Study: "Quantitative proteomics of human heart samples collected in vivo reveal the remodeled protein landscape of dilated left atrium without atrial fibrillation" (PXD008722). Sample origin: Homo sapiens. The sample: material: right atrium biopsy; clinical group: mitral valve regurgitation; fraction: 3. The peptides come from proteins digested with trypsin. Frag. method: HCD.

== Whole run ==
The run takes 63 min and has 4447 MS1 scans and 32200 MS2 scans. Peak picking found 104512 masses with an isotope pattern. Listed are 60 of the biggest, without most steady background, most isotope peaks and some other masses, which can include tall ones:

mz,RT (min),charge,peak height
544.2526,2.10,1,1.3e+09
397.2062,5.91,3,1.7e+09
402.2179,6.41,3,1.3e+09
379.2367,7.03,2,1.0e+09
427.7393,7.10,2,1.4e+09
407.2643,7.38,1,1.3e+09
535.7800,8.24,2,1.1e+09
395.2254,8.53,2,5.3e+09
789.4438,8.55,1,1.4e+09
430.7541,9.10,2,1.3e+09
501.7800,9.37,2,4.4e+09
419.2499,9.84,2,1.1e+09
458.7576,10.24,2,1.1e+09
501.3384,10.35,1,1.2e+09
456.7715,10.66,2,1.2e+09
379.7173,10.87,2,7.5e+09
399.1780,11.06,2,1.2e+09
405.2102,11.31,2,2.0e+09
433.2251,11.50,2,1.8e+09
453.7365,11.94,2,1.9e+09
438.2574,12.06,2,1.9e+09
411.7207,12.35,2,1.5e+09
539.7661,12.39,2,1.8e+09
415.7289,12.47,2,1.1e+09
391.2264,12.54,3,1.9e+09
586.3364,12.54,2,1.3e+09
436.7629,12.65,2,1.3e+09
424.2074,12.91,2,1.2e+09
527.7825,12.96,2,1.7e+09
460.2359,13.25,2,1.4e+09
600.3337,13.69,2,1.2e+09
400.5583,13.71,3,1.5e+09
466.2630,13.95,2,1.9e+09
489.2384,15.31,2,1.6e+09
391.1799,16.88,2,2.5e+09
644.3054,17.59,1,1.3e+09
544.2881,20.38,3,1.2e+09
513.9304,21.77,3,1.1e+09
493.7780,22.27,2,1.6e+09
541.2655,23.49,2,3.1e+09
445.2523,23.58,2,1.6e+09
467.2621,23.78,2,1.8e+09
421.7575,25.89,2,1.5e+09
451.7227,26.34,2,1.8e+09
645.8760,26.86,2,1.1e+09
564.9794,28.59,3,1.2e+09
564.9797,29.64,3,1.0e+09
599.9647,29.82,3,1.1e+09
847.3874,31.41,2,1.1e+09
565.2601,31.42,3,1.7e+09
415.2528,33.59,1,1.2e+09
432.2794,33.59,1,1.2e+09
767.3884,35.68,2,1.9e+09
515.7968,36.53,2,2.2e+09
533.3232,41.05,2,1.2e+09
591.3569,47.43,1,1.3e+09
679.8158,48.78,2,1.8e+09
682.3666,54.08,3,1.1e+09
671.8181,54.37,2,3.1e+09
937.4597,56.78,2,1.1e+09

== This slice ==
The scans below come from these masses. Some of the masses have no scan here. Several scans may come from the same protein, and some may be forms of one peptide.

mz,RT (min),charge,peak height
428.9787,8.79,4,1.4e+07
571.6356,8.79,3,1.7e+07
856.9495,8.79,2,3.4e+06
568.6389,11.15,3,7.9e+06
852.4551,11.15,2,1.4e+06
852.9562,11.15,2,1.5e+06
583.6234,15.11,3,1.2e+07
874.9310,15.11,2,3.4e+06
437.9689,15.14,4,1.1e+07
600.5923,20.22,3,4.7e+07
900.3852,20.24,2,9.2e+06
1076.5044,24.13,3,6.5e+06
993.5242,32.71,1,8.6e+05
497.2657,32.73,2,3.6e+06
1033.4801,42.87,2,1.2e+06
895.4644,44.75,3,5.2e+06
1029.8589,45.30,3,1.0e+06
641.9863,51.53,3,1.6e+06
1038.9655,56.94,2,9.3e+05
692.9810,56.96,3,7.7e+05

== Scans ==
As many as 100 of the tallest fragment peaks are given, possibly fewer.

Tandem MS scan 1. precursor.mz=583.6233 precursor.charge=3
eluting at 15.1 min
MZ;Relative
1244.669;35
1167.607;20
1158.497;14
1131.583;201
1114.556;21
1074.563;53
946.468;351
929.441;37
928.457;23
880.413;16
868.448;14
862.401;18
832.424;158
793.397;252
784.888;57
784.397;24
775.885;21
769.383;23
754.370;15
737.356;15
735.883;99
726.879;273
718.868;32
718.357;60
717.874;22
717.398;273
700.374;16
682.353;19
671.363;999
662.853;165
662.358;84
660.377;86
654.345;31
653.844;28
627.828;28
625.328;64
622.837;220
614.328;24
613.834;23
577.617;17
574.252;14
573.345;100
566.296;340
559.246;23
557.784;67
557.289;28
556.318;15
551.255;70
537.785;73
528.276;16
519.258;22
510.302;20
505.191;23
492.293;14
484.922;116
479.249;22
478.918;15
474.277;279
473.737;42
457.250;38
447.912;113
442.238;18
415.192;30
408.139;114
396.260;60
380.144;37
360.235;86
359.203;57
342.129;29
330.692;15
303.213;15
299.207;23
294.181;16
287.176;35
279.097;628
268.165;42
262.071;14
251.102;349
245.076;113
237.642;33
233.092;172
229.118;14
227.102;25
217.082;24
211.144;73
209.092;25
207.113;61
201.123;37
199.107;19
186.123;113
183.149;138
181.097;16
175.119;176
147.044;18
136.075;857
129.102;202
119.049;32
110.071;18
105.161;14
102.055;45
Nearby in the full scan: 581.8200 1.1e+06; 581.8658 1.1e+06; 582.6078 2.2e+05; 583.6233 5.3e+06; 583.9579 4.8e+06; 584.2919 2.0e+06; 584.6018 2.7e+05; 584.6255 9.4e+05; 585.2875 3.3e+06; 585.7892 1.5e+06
Labelled peaks:
mz,ion
102.055,imm(E)
136.075,imm(Y)
175.119,y1
183.149,int PL-CO
186.123,int GK
199.107,int EP-CO
209.092,int EP-H2O
211.144,int PL
217.082,int DE-CO
227.102,int EP
237.642,y4++
245.076,int DE
251.102,a2
268.165,int PLG
279.097,b2
287.176,y5++
299.207,int LGK
303.213,y2
330.692,y6++
342.129,int DEP
359.203,y7++
360.235,y3
380.144,a3
396.260,int PLGK
408.139,b3
415.192,int GKND
447.912,y13+++
457.250,y4-NH3
473.737,y9++
474.277,y4
505.191,b4
510.302,int PLGKN
537.785,y10++
556.318,y5-NH3
557.289,y11-H2O++
557.784,y11-NH3++
566.296,y11++
573.345,y5
577.617,precursor-H2O+++
613.834,y12-H2O++
614.328,y12-NH3++
622.837,y12++
625.328,int PLGKND
660.377,y6
662.358,y13-H2O++
662.853,y13-NH3++
671.363,y13++
700.374,y7-NH3
717.398,y7
726.879,y14-H2O++
735.883,y14++
784.397,y15-H2O++
784.888,y15-NH3++
793.397,y15++
832.424,y8
928.457,y9-H2O
929.441,y9-NH3
946.468,y9
1074.563,y10
1114.556,y11-NH3
1131.583,y11
1158.497,b11-H2O
1244.669,y12
Top hit: YDEPLGKNDGSVNGKR (0.99)
Protein: Tubulin-folding cofactor B (TBCB, Q99426)

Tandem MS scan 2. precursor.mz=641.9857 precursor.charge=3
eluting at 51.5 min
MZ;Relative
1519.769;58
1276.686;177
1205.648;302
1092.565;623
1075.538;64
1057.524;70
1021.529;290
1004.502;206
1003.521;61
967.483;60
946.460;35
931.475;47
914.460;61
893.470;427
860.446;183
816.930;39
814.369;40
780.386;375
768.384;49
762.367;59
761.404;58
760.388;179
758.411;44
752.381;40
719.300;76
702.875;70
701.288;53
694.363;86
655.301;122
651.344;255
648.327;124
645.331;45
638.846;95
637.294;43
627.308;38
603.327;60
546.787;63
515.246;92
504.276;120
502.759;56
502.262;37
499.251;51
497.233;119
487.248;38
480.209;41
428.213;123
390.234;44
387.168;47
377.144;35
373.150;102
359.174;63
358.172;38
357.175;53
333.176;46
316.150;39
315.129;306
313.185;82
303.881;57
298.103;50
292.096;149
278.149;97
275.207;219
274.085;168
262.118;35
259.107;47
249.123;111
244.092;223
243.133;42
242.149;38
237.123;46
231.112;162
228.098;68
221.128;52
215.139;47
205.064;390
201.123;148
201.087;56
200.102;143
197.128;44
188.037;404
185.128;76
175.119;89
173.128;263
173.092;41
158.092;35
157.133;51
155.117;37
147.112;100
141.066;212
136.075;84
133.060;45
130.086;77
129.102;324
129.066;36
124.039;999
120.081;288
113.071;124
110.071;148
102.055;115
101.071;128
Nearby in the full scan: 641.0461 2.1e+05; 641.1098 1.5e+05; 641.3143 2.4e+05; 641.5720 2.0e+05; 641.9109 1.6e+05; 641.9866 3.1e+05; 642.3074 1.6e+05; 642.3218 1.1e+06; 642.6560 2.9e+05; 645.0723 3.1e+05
Labelled peaks:
mz,ion
101.071,imm(Q)
102.055,imm(E)
120.081,imm(F)
129.102,y1-H2O
130.086,y1-NH3
141.066,b2-CH4SO
147.112,y1
157.133,int AL-CO
173.128,int SI-CO
185.128,int AL
200.102,int QA
201.123,int SI
205.064,b2
215.139,int LE-CO
228.098,b3-CH4SO
242.149,int QL
243.133,int LE
244.092,int DQ
262.118,int FN
274.085,b3-H2O
275.207,y2
292.096,b3
313.185,int QAL
315.129,int DQA
316.150,int SID
357.175,int IDQ
358.172,int NDK
377.144,int FND
387.168,b4-H2O
390.234,y3
428.213,int IDQA
487.248,y4-NH3
502.262,y8-H2O++
502.759,y8-NH3++
504.276,y4
546.787,y9++
603.327,y10++
638.846,y11++
651.344,y5
655.301,b7-CH4SO
694.363,y12-NH3++
701.288,b7-H2O
702.875,y12++
719.300,b7
760.388,y13++
768.384,b8-CH4SO
780.386,y6
814.369,b8-H2O
816.930,y14++
860.446,y15++
893.470,y7
967.483,b10-CH4SO
1003.521,y8-H2O
1004.502,y8-NH3
1021.529,y8
1075.538,y9-NH3
1092.565,y9
1205.648,y10
1276.686,y11
1519.769,y13
Top hit: GM[Oxidation]SIDQALAQLEFNDKK (0.99)
Protein: Large ribosomal subunit protein uL22m (MRPL22, Q9NWU5)

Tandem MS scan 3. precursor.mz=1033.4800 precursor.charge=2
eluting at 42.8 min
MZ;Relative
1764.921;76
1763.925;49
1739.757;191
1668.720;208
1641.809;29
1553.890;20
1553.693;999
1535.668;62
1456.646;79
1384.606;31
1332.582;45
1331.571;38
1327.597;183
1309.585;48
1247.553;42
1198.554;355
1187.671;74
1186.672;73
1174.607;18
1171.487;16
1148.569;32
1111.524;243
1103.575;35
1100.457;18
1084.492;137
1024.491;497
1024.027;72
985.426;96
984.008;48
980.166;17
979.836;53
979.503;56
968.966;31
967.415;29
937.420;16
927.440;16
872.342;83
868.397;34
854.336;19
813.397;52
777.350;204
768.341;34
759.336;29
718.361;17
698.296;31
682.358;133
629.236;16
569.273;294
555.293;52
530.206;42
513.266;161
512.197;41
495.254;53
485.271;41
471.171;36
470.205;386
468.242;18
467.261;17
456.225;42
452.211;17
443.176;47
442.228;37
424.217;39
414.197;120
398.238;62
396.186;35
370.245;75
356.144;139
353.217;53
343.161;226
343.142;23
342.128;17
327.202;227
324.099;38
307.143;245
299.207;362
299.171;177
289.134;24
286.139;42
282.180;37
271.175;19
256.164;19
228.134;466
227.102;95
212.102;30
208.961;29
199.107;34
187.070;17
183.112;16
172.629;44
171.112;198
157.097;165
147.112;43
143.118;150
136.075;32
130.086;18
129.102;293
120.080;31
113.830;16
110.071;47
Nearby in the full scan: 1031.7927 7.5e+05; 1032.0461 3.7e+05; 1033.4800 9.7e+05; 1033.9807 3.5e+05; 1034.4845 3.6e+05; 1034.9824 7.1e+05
Labelled peaks:
mz,ion
129.102,y1-H2O
130.086,y1-NH3
136.075,imm(Y)
143.118,a2
147.112,y1
157.097,int VG
171.112,b2
187.070,int AD
199.107,int PE-CO
212.102,int PN
227.102,int PE
228.134,b3
256.164,int VGV
286.139,int VAD
289.134,y2-H2O
299.207,a4
307.143,y2
324.099,int YC[Carbamidomethyl]
327.202,b4
342.128,int DPE
343.142,int PNM
343.161,int GVAD
356.144,int PEE
370.245,a5
398.238,b5
443.176,int PEES
456.225,int PNMI
470.205,y3
471.171,int DPEE
485.271,a6
495.254,b6-H2O
513.266,b6
530.206,int PEESS
555.293,int PNMIV
569.273,y4
682.358,y5
718.361,int PNMIVY
768.341,y13-H2O++
777.350,y13++
813.397,y6
868.397,b9
927.440,y7
937.420,b10-H2O
1024.491,y8
1111.524,y9
1198.554,y10
1309.585,y11-H2O
1327.597,y11
1384.606,b14
1456.646,y12
1553.693,y13
1668.720,y14
1739.757,y15
Top hit: AVGVADPEESSPNMIVYC[Carbamidomethyl]K (0.99)
Protein: Regulator of G-protein signaling 6 (RGS6, P49758)

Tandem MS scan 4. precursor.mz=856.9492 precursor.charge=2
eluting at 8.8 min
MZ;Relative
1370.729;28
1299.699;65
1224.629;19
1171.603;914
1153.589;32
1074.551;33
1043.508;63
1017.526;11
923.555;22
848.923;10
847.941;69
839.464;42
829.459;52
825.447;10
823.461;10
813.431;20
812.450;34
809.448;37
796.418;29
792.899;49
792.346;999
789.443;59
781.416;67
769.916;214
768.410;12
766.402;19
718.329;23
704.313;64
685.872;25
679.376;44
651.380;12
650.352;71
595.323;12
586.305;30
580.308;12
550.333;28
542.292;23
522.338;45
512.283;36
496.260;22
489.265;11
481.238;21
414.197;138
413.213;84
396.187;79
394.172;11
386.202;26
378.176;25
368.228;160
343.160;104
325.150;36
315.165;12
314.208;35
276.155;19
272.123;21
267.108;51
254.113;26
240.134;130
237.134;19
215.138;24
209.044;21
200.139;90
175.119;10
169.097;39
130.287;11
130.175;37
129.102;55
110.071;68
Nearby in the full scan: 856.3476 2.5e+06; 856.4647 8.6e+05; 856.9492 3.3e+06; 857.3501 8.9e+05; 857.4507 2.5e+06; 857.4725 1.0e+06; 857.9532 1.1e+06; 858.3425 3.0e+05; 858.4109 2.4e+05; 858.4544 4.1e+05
Labelled peaks:
mz,ion
129.102,y1-H2O
169.097,int PA
200.139,y2-H2O
240.134,int PAA
254.113,b3-H2O
272.123,b3
315.165,a4
325.150,b4-H2O
343.160,b4
368.228,int PAAK
386.202,a5
396.187,b5-H2O
414.197,b5
489.265,y5
542.292,b6
586.305,y12++
650.352,y13++
685.872,y14++
769.916,y16++
813.431,y17++
847.941,precursor-H2O++
1017.526,y10
1074.551,y11
1153.589,y12-H2O
1171.603,y12
1224.629,b13
1299.699,y13
1370.729,y14
Top hit: SSPAAKPGSTPSRPSSAK (0.99)
Protein: Microtubule-associated protein RP/EB family member 2 (MAPRE2, Q15555)

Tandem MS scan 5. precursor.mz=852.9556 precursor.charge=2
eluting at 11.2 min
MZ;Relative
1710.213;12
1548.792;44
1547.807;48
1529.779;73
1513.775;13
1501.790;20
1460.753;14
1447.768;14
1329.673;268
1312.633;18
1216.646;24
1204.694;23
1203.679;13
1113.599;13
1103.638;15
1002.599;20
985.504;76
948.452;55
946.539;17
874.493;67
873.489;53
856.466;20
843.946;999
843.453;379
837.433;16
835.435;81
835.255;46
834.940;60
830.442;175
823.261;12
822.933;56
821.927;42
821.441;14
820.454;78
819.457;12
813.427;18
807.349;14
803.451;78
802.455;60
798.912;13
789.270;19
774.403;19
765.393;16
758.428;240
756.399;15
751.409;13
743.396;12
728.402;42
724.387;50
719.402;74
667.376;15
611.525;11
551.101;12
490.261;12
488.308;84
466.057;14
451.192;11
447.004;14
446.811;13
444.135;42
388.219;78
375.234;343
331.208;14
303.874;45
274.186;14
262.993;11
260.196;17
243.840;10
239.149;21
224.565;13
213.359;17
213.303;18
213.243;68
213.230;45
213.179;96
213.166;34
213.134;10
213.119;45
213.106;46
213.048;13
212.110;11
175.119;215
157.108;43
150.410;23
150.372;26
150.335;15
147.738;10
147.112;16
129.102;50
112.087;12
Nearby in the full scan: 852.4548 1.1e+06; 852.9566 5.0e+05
Labelled peaks:
mz,ion
112.087,imm(R-NH3)
157.108,y1-H2O
175.119,y1
274.186,y2
375.234,y3
490.261,y4
719.402,y6
728.402,b7
756.399,b14-H2O++
765.393,b14++
774.403,y14++
830.442,y7-H2O
843.453,precursor-H2O++
843.946,precursor-NH3++
856.466,b8
985.504,b9
1113.599,b10
1329.673,b12
1501.790,a14
1529.779,b14
1547.807,y14
Top hit: RSAATLQQEKTDTVR with an M+1 precursor (0.99)
Protein: Fibulin-1 (FBLN1, P23142)

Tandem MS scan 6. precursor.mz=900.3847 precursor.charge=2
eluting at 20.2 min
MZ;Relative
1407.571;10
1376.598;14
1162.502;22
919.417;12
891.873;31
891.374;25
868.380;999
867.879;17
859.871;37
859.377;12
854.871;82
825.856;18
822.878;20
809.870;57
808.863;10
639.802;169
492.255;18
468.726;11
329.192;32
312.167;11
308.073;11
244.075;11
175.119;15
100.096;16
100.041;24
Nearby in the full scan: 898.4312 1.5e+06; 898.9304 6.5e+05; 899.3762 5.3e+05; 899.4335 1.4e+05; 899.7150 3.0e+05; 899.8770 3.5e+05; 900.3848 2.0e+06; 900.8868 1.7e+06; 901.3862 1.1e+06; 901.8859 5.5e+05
Labelled peaks:
mz,ion
175.119,y1
244.075,b2-CH4SO
308.073,b2
312.167,y3-NH3
329.192,y3
468.726,y7++
492.255,y4
639.802,y10++
868.380,precursor-CH4SO++
891.374,precursor-H2O++
891.873,precursor-NH3++
919.417,y7-NH3
1162.502,y9-NH3
1376.598,y11-NH3
1407.571,b11-CH4SO
Top hit: M[Oxidation]C[Carbamidomethyl]VDVNEC[Carbamidomethyl]QRYPGR (0.90)
Protein: Fibulin-1 (FBLN1, P23142)

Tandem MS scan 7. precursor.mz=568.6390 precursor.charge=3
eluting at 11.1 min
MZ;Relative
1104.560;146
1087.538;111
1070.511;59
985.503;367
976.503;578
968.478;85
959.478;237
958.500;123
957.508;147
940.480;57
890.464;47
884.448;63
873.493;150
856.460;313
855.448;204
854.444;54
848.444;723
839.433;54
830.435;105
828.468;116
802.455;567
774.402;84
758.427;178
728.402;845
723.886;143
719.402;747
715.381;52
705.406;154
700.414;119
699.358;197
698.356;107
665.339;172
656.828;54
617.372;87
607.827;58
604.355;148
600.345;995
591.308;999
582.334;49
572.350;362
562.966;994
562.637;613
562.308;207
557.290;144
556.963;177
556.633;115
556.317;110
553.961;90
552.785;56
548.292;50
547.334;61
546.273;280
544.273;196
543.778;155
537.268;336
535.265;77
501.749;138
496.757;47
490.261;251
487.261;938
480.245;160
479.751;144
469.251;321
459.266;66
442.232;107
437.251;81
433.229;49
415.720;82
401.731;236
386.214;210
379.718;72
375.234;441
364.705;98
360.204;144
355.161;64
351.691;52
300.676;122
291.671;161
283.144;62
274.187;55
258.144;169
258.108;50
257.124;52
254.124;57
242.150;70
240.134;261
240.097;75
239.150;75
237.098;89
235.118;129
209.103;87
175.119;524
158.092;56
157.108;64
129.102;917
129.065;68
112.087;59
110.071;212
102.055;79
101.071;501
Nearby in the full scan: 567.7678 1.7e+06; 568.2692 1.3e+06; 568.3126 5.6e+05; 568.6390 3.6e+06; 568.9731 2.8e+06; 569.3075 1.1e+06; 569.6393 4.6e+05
Labelled peaks:
mz,ion
101.071,imm(Q)
102.055,imm(E)
112.087,imm(R-NH3)
157.108,y1-H2O
158.092,b3++
175.119,y1
240.097,int QE-H2O
240.134,int EK-H2O
242.150,int LQ
257.124,int QQ
258.108,int QE
258.144,int EK
274.187,y2
291.671,b6-H2O++
300.676,b6++
351.691,y6-NH3++
360.204,y6++
364.705,b7++
375.234,y3
386.214,b4
415.720,y7-H2O++
459.266,a5
469.251,b5-H2O
479.751,y8-H2O++
480.245,y8-NH3++
487.261,b5
490.261,y4
543.778,y9-H2O++
544.273,y9-NH3++
548.292,b10-H2O++
552.785,y9++
562.637,precursor-H2O+++
562.966,precursor-NH3+++
572.350,a6
582.334,b6-H2O
591.308,y5
600.345,b6
607.827,b11++
656.828,b12-NH3++
665.339,b12++
719.402,y6
728.402,b7
774.402,y14++
828.468,a8
830.435,y7-H2O
839.433,b8-NH3
848.444,y7
856.460,b8
957.508,a9
958.500,y8-H2O
959.478,y8-NH3
968.478,b9-NH3
976.503,y8
985.503,b9
1087.538,y9-NH3
1104.560,y9
Top hit: RSAATLQQEKTDTVR (0.99)
Protein: Fibulin-1 (FBLN1, P23142)

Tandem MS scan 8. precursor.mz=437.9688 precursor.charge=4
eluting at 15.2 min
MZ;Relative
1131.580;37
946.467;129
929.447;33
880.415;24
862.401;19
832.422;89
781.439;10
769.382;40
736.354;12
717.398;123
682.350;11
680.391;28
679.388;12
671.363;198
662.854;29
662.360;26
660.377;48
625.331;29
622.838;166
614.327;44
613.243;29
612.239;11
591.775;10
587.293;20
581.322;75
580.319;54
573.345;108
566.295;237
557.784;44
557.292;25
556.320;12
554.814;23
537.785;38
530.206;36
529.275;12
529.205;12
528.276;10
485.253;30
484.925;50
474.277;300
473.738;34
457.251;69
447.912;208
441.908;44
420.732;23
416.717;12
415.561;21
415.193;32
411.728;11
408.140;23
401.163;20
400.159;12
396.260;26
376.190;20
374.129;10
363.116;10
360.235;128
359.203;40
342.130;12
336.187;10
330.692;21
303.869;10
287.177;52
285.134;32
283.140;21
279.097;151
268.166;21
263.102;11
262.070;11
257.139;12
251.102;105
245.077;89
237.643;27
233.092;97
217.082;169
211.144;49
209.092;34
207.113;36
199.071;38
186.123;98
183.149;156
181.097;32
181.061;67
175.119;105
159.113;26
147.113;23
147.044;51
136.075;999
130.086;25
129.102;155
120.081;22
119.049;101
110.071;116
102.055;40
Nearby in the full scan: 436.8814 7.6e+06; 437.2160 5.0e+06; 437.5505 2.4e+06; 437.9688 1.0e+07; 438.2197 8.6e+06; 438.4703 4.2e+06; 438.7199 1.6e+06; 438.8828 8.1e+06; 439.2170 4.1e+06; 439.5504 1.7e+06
Same neutral mass as scan 1, at another charge and at about the same time. Shared peaks include that scan's y9, y9++, y10++, y11, y11++, y12++, y13++ and y13+++.
Labelled peaks:
mz,ion
102.055,imm(E)
136.075,imm(Y)
175.119,y1
183.149,int PL-CO
186.123,int GK
211.144,int PL
217.082,int DE-CO
237.643,y4++
245.077,int DE
251.102,a2
268.166,int PLG
279.097,b2
287.177,y5++
330.692,y6++
336.187,y13++++
342.130,int DEP
359.203,y7++
360.235,y3
374.129,int NDGS
396.260,int PLGK
408.140,b3
415.193,int GKND
415.561,y12+++
416.717,y8++
447.912,y13+++
457.251,y4-NH3
473.738,y9++
474.277,y4
537.785,y10++
556.320,y5-NH3
557.292,y11-H2O++
557.784,y11-NH3++
566.295,y11++
573.345,y5
614.327,y12-NH3++
622.838,y12++
625.331,int PLGKND
660.377,y6
662.360,y13-H2O++
662.854,y13-NH3++
671.363,y13++
717.398,y7
832.422,y8
929.447,y9-NH3
946.467,y9
1131.580,y11
Top hit: YDEPLGKNDGSVNGKR (0.99)
Protein: Tubulin-folding cofactor B (TBCB, Q99426)
Probable co-eluting peptide: HFDETVNRYK, charge 3, m/z 436.88; its peaks: y1 147.113, b2 285.134, b3 400.159, b4 529.205, y4 580.319, y5 679.388

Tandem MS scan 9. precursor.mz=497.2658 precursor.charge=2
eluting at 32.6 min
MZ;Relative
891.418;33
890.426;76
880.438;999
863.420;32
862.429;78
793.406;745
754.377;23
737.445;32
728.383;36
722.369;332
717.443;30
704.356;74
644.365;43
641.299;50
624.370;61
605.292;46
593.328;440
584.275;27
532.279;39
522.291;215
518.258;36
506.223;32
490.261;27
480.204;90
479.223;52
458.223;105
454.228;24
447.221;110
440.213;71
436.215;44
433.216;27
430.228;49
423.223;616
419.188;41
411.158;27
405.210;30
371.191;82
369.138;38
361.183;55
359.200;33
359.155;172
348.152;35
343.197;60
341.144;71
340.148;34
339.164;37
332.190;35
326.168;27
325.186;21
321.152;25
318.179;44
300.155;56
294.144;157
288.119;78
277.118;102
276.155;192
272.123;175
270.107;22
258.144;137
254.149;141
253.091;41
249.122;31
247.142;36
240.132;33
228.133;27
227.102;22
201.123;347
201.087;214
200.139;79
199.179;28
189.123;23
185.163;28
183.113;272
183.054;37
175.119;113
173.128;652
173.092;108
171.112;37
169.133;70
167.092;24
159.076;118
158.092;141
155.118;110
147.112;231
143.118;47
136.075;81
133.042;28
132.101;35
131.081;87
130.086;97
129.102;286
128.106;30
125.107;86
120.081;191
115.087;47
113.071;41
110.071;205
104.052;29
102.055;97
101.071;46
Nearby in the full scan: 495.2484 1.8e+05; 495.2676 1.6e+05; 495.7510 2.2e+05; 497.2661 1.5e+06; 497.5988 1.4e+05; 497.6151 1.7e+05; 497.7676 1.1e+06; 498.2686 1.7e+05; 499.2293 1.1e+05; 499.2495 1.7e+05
Labelled peaks:
mz,ion
102.055,imm(E)
120.081,imm(F)
129.102,y1-H2O
130.086,y1-NH3
131.081,int SA-CO
143.118,int AV-CO
147.112,y1
159.076,int SA
171.112,int AV
173.092,int AE-CO
173.128,a2
183.113,b2-H2O
201.087,int AE
201.123,b2
247.142,int VF
249.122,int FE-CO
254.149,b3-H2O
258.144,y2-H2O
270.107,int SAE-H2O
272.123,int AEA
276.155,y2
277.118,int FE
288.119,int SAE
300.155,int EAV
318.179,int AVF
359.155,int SAEA
371.191,int AEAV
405.210,y3-H2O
423.223,y3
447.221,int EAVF
454.228,b5-H2O
522.291,y4
593.328,y5
704.356,y6-H2O
722.369,y6
793.406,y7
862.429,y8-H2O
863.420,y8-NH3
880.438,y8
Top hit: LSAEAVFEK (0.99)
Protein: Exopolyphosphatase PRUNE1 (PRUNE1, Q86TP1)

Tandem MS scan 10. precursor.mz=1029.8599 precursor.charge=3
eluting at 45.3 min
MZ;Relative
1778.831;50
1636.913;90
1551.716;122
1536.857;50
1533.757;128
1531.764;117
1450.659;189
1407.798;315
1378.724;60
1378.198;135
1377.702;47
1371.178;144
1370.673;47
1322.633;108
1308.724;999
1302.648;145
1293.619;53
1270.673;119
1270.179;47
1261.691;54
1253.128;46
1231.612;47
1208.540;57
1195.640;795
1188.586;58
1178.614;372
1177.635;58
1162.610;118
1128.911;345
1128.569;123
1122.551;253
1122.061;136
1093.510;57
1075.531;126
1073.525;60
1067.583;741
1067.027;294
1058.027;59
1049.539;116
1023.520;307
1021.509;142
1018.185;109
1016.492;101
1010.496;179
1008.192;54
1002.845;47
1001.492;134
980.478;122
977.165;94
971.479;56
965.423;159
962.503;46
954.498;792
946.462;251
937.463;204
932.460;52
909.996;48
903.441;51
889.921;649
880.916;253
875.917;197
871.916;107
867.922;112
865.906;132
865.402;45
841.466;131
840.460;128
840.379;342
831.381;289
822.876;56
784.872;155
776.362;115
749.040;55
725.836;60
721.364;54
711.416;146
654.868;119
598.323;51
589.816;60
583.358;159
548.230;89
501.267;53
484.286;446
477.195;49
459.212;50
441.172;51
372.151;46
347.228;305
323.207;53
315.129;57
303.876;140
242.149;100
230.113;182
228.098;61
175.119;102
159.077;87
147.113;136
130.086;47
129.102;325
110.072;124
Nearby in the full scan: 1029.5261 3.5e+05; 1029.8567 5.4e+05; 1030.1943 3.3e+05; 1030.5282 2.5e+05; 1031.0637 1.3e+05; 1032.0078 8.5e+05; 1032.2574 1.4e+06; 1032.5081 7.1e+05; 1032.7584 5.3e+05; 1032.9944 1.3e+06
Labelled peaks:
mz,ion
110.072,imm(H)
129.102,y1-H2O
130.086,y1-NH3
147.113,y1
159.077,b2
228.098,b3-H2O
230.113,int TQ
242.149,int IQ
315.129,b4-H2O
347.228,y3
372.151,b5-H2O
477.195,b6
484.286,y4
548.230,b7
583.358,y5
589.816,y10-NH3++
598.323,y10++
654.868,y11++
711.416,y6
725.836,b15++
776.362,b16++
831.381,b17-H2O++
840.379,b17++
840.460,y7
841.466,y7 isotope
880.916,b18-H2O++
889.921,b18++
937.463,y8-NH3
946.462,b19++
954.498,y8
965.423,b11
1001.492,b20-H2O++
1010.496,b20++
1023.520,precursor-H2O+++
1058.027,b21-H2O++
1067.027,b21++
1067.583,y9
1093.510,b12
1162.610,y20++
1177.635,y10-H2O
1178.614,y10-NH3
1188.586,b23++
1195.640,y10
1208.540,b13
1270.179,y22++
1270.673,y22++ isotope
1293.619,b25-NH3++
1308.724,y11
1370.673,b26++
1371.178,b26++ isotope
1377.702,y25++
1378.198,y25++ isotope
1407.798,y12
1450.659,b15
1551.716,b16
1636.913,y14
1778.831,b18
Top hit: ASSSGSASKSDKDLETQVIQLNEQVHSLK with an M+1 precursor (0.99)
Protein: Microtubule-associated protein RP/EB family member 2 (MAPRE2, Q15555)

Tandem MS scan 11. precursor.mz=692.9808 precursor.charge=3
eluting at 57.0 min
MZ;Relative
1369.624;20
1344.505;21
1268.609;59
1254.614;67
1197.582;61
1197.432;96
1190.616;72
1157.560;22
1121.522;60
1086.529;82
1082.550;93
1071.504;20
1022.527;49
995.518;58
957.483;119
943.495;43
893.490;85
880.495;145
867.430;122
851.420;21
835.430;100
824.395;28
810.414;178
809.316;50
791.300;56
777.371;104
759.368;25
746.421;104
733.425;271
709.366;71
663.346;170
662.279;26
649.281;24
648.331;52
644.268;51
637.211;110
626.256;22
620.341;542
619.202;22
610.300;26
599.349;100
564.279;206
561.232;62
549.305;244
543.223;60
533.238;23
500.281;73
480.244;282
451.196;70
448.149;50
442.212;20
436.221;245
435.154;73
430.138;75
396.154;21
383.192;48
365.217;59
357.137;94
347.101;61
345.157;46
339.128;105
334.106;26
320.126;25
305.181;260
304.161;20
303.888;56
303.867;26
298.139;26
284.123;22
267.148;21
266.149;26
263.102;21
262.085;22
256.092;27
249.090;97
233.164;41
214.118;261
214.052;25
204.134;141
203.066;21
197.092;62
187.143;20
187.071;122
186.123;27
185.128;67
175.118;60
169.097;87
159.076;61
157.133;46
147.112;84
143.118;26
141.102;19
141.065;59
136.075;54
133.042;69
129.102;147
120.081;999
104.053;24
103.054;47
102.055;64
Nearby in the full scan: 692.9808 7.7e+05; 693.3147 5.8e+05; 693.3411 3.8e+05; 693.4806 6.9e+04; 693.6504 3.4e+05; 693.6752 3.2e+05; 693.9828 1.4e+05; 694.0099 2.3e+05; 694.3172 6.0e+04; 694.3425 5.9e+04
Labelled peaks:
mz,ion
104.053,imm(M)
120.081,imm(F)
129.102,y1-H2O
133.042,imm(C(cam))
147.112,y1
157.133,int LA-CO
159.076,a2
185.128,int LA
186.123,y2-H2O
187.071,b2
203.066,int DS
204.134,y2
249.090,int TM[Oxidation]
262.085,int C[Carbamidomethyl]T
263.102,int DF
266.149,y5-H2O++
305.181,y3
320.126,int TM[Oxidation]A
334.106,int M[Oxidation]AD
347.101,b3
430.138,b4-H2O
435.154,int TM[Oxidation]AD
436.221,y4
448.149,b4
533.238,a5
543.223,b5-H2O
549.305,y5
561.232,b5
620.341,y6
644.268,b6-H2O
662.279,b6
733.425,y7
791.300,b7-H2O
809.316,b7
880.495,y8
995.518,y9
1082.550,y10
1197.432,b11
1197.582,y11
1268.609,y12
1344.505,b12
Top hit: ADC[Carbamidomethyl]TITM[Oxidation]ADSDFLALMTGK (0.99)
Protein: Sterol carrier protein 2 (SCP2, P22307)

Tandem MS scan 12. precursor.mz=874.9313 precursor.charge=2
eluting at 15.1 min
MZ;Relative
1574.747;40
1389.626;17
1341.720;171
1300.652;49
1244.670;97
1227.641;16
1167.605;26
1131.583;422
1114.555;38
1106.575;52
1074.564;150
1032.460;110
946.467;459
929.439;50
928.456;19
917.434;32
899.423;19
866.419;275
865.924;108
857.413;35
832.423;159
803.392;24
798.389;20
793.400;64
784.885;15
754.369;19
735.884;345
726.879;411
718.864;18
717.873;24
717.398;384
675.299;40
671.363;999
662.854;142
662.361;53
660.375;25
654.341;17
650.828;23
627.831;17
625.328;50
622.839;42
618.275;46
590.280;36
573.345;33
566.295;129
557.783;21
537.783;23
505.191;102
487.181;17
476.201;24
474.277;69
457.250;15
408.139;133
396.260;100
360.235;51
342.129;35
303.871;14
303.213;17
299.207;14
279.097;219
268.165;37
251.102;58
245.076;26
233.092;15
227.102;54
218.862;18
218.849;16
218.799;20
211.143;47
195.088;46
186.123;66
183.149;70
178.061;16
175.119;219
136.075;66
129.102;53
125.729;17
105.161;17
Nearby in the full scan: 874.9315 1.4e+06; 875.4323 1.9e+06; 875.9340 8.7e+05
Same neutral mass as scan 1, in a different charge state and at about the same time. The peaks in common include scan 1's y10++, y11, y11++, y12, y12++, y13++, y14++ and y15++.
Labelled peaks:
mz,ion
136.075,imm(Y)
175.119,y1
183.149,int PL-CO
186.123,int GK
211.143,int PL
227.102,int EP
245.076,int DE
251.102,a2
268.165,int PLG
279.097,b2
299.207,int LGK
303.213,y2
342.129,int DEP
360.235,y3
396.260,int PLGK
408.139,b3
457.250,y4-NH3
474.277,y4
487.181,b4-H2O
505.191,b4
537.783,y10++
557.783,y11-NH3++
566.295,y11++
573.345,y5
590.280,a5
618.275,b5
622.839,y12++
625.328,int PLGKND
660.375,y6
662.361,y13-H2O++
662.854,y13-NH3++
671.363,y13++
675.299,b6
717.398,y7
726.879,y14-H2O++
735.884,y14++
784.885,y15-NH3++
793.400,y15++
803.392,b7
832.423,y8
865.924,precursor-H2O++
866.419,precursor-NH3++
899.423,b8-H2O
917.434,b8
928.456,y9-H2O
929.439,y9-NH3
946.467,y9
1032.460,b9
1074.564,y10
1114.555,y11-NH3
1131.583,y11
1227.641,y12-NH3
1244.670,y12
1341.720,y13
1389.626,b13
1574.747,b15
Top hit: YDEPLGKNDGSVNGKR (0.99)
Protein: Tubulin-folding cofactor B (TBCB, Q99426)

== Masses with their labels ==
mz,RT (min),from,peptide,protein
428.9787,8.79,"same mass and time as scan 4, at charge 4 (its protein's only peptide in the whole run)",SSPAAKPGSTPSRPSSAK,MAPRE2 (rests on one peptide)
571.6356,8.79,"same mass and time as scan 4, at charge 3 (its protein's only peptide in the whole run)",SSPAAKPGSTPSRPSSAK,MAPRE2 (rests on one peptide)
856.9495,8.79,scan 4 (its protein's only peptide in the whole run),SSPAAKPGSTPSRPSSAK,MAPRE2 (rests on one peptide)
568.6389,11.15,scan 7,RSAATLQQEKTDTVR,FBLN1
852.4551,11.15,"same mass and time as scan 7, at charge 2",RSAATLQQEKTDTVR,FBLN1
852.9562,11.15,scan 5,RSAATLQQEKTDTVR with an M+1 precursor,FBLN1
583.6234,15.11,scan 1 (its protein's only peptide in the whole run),YDEPLGKNDGSVNGKR,TBCB (rests on one peptide)
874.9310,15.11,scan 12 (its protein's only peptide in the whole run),YDEPLGKNDGSVNGKR,TBCB (rests on one peptide)
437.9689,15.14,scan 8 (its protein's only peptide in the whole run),YDEPLGKNDGSVNGKR,TBCB (rests on one peptide)
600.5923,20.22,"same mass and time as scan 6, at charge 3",M[Oxidation]C[Carbamidomethyl]VDVNEC[Carbamidomethyl]QRYPGR,FBLN1
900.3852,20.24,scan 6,M[Oxidation]C[Carbamidomethyl]VDVNEC[Carbamidomethyl]QRYPGR,FBLN1
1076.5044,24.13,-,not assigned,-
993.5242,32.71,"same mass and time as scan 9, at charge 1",LSAEAVFEK,PRUNE1
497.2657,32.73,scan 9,LSAEAVFEK,PRUNE1
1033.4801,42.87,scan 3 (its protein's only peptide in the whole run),AVGVADPEESSPNMIVYC[Carbamidomethyl]K,RGS6 (rests on one peptide)
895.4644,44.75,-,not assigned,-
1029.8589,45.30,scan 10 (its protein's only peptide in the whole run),ASSSGSASKSDKDLETQVIQLNEQVHSLK with an M+1 precursor,MAPRE2 (rests on one peptide)
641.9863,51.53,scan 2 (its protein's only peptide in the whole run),GM[Oxidation]SIDQALAQLEFNDKK,MRPL22 (rests on one peptide)
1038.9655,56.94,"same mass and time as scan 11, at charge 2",ADC[Carbamidomethyl]TITM[Oxidation]ADSDFLALMTGK,SCP2
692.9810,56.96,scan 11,ADC[Carbamidomethyl]TITM[Oxidation]ADSDFLALMTGK,SCP2

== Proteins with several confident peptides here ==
- Scans 4 and 10: 2 peptides of Microtubule-associated protein RP/EB family member 2 (MAPRE2, Q15555). These scans cover residues 208-225 and 227-255 of its 327 residues.
- Scans 5, 6 and 7: 2 peptides of Fibulin-1 (FBLN1, P23142). These scans cover residues 396-409 and 562-576 of its 703 residues.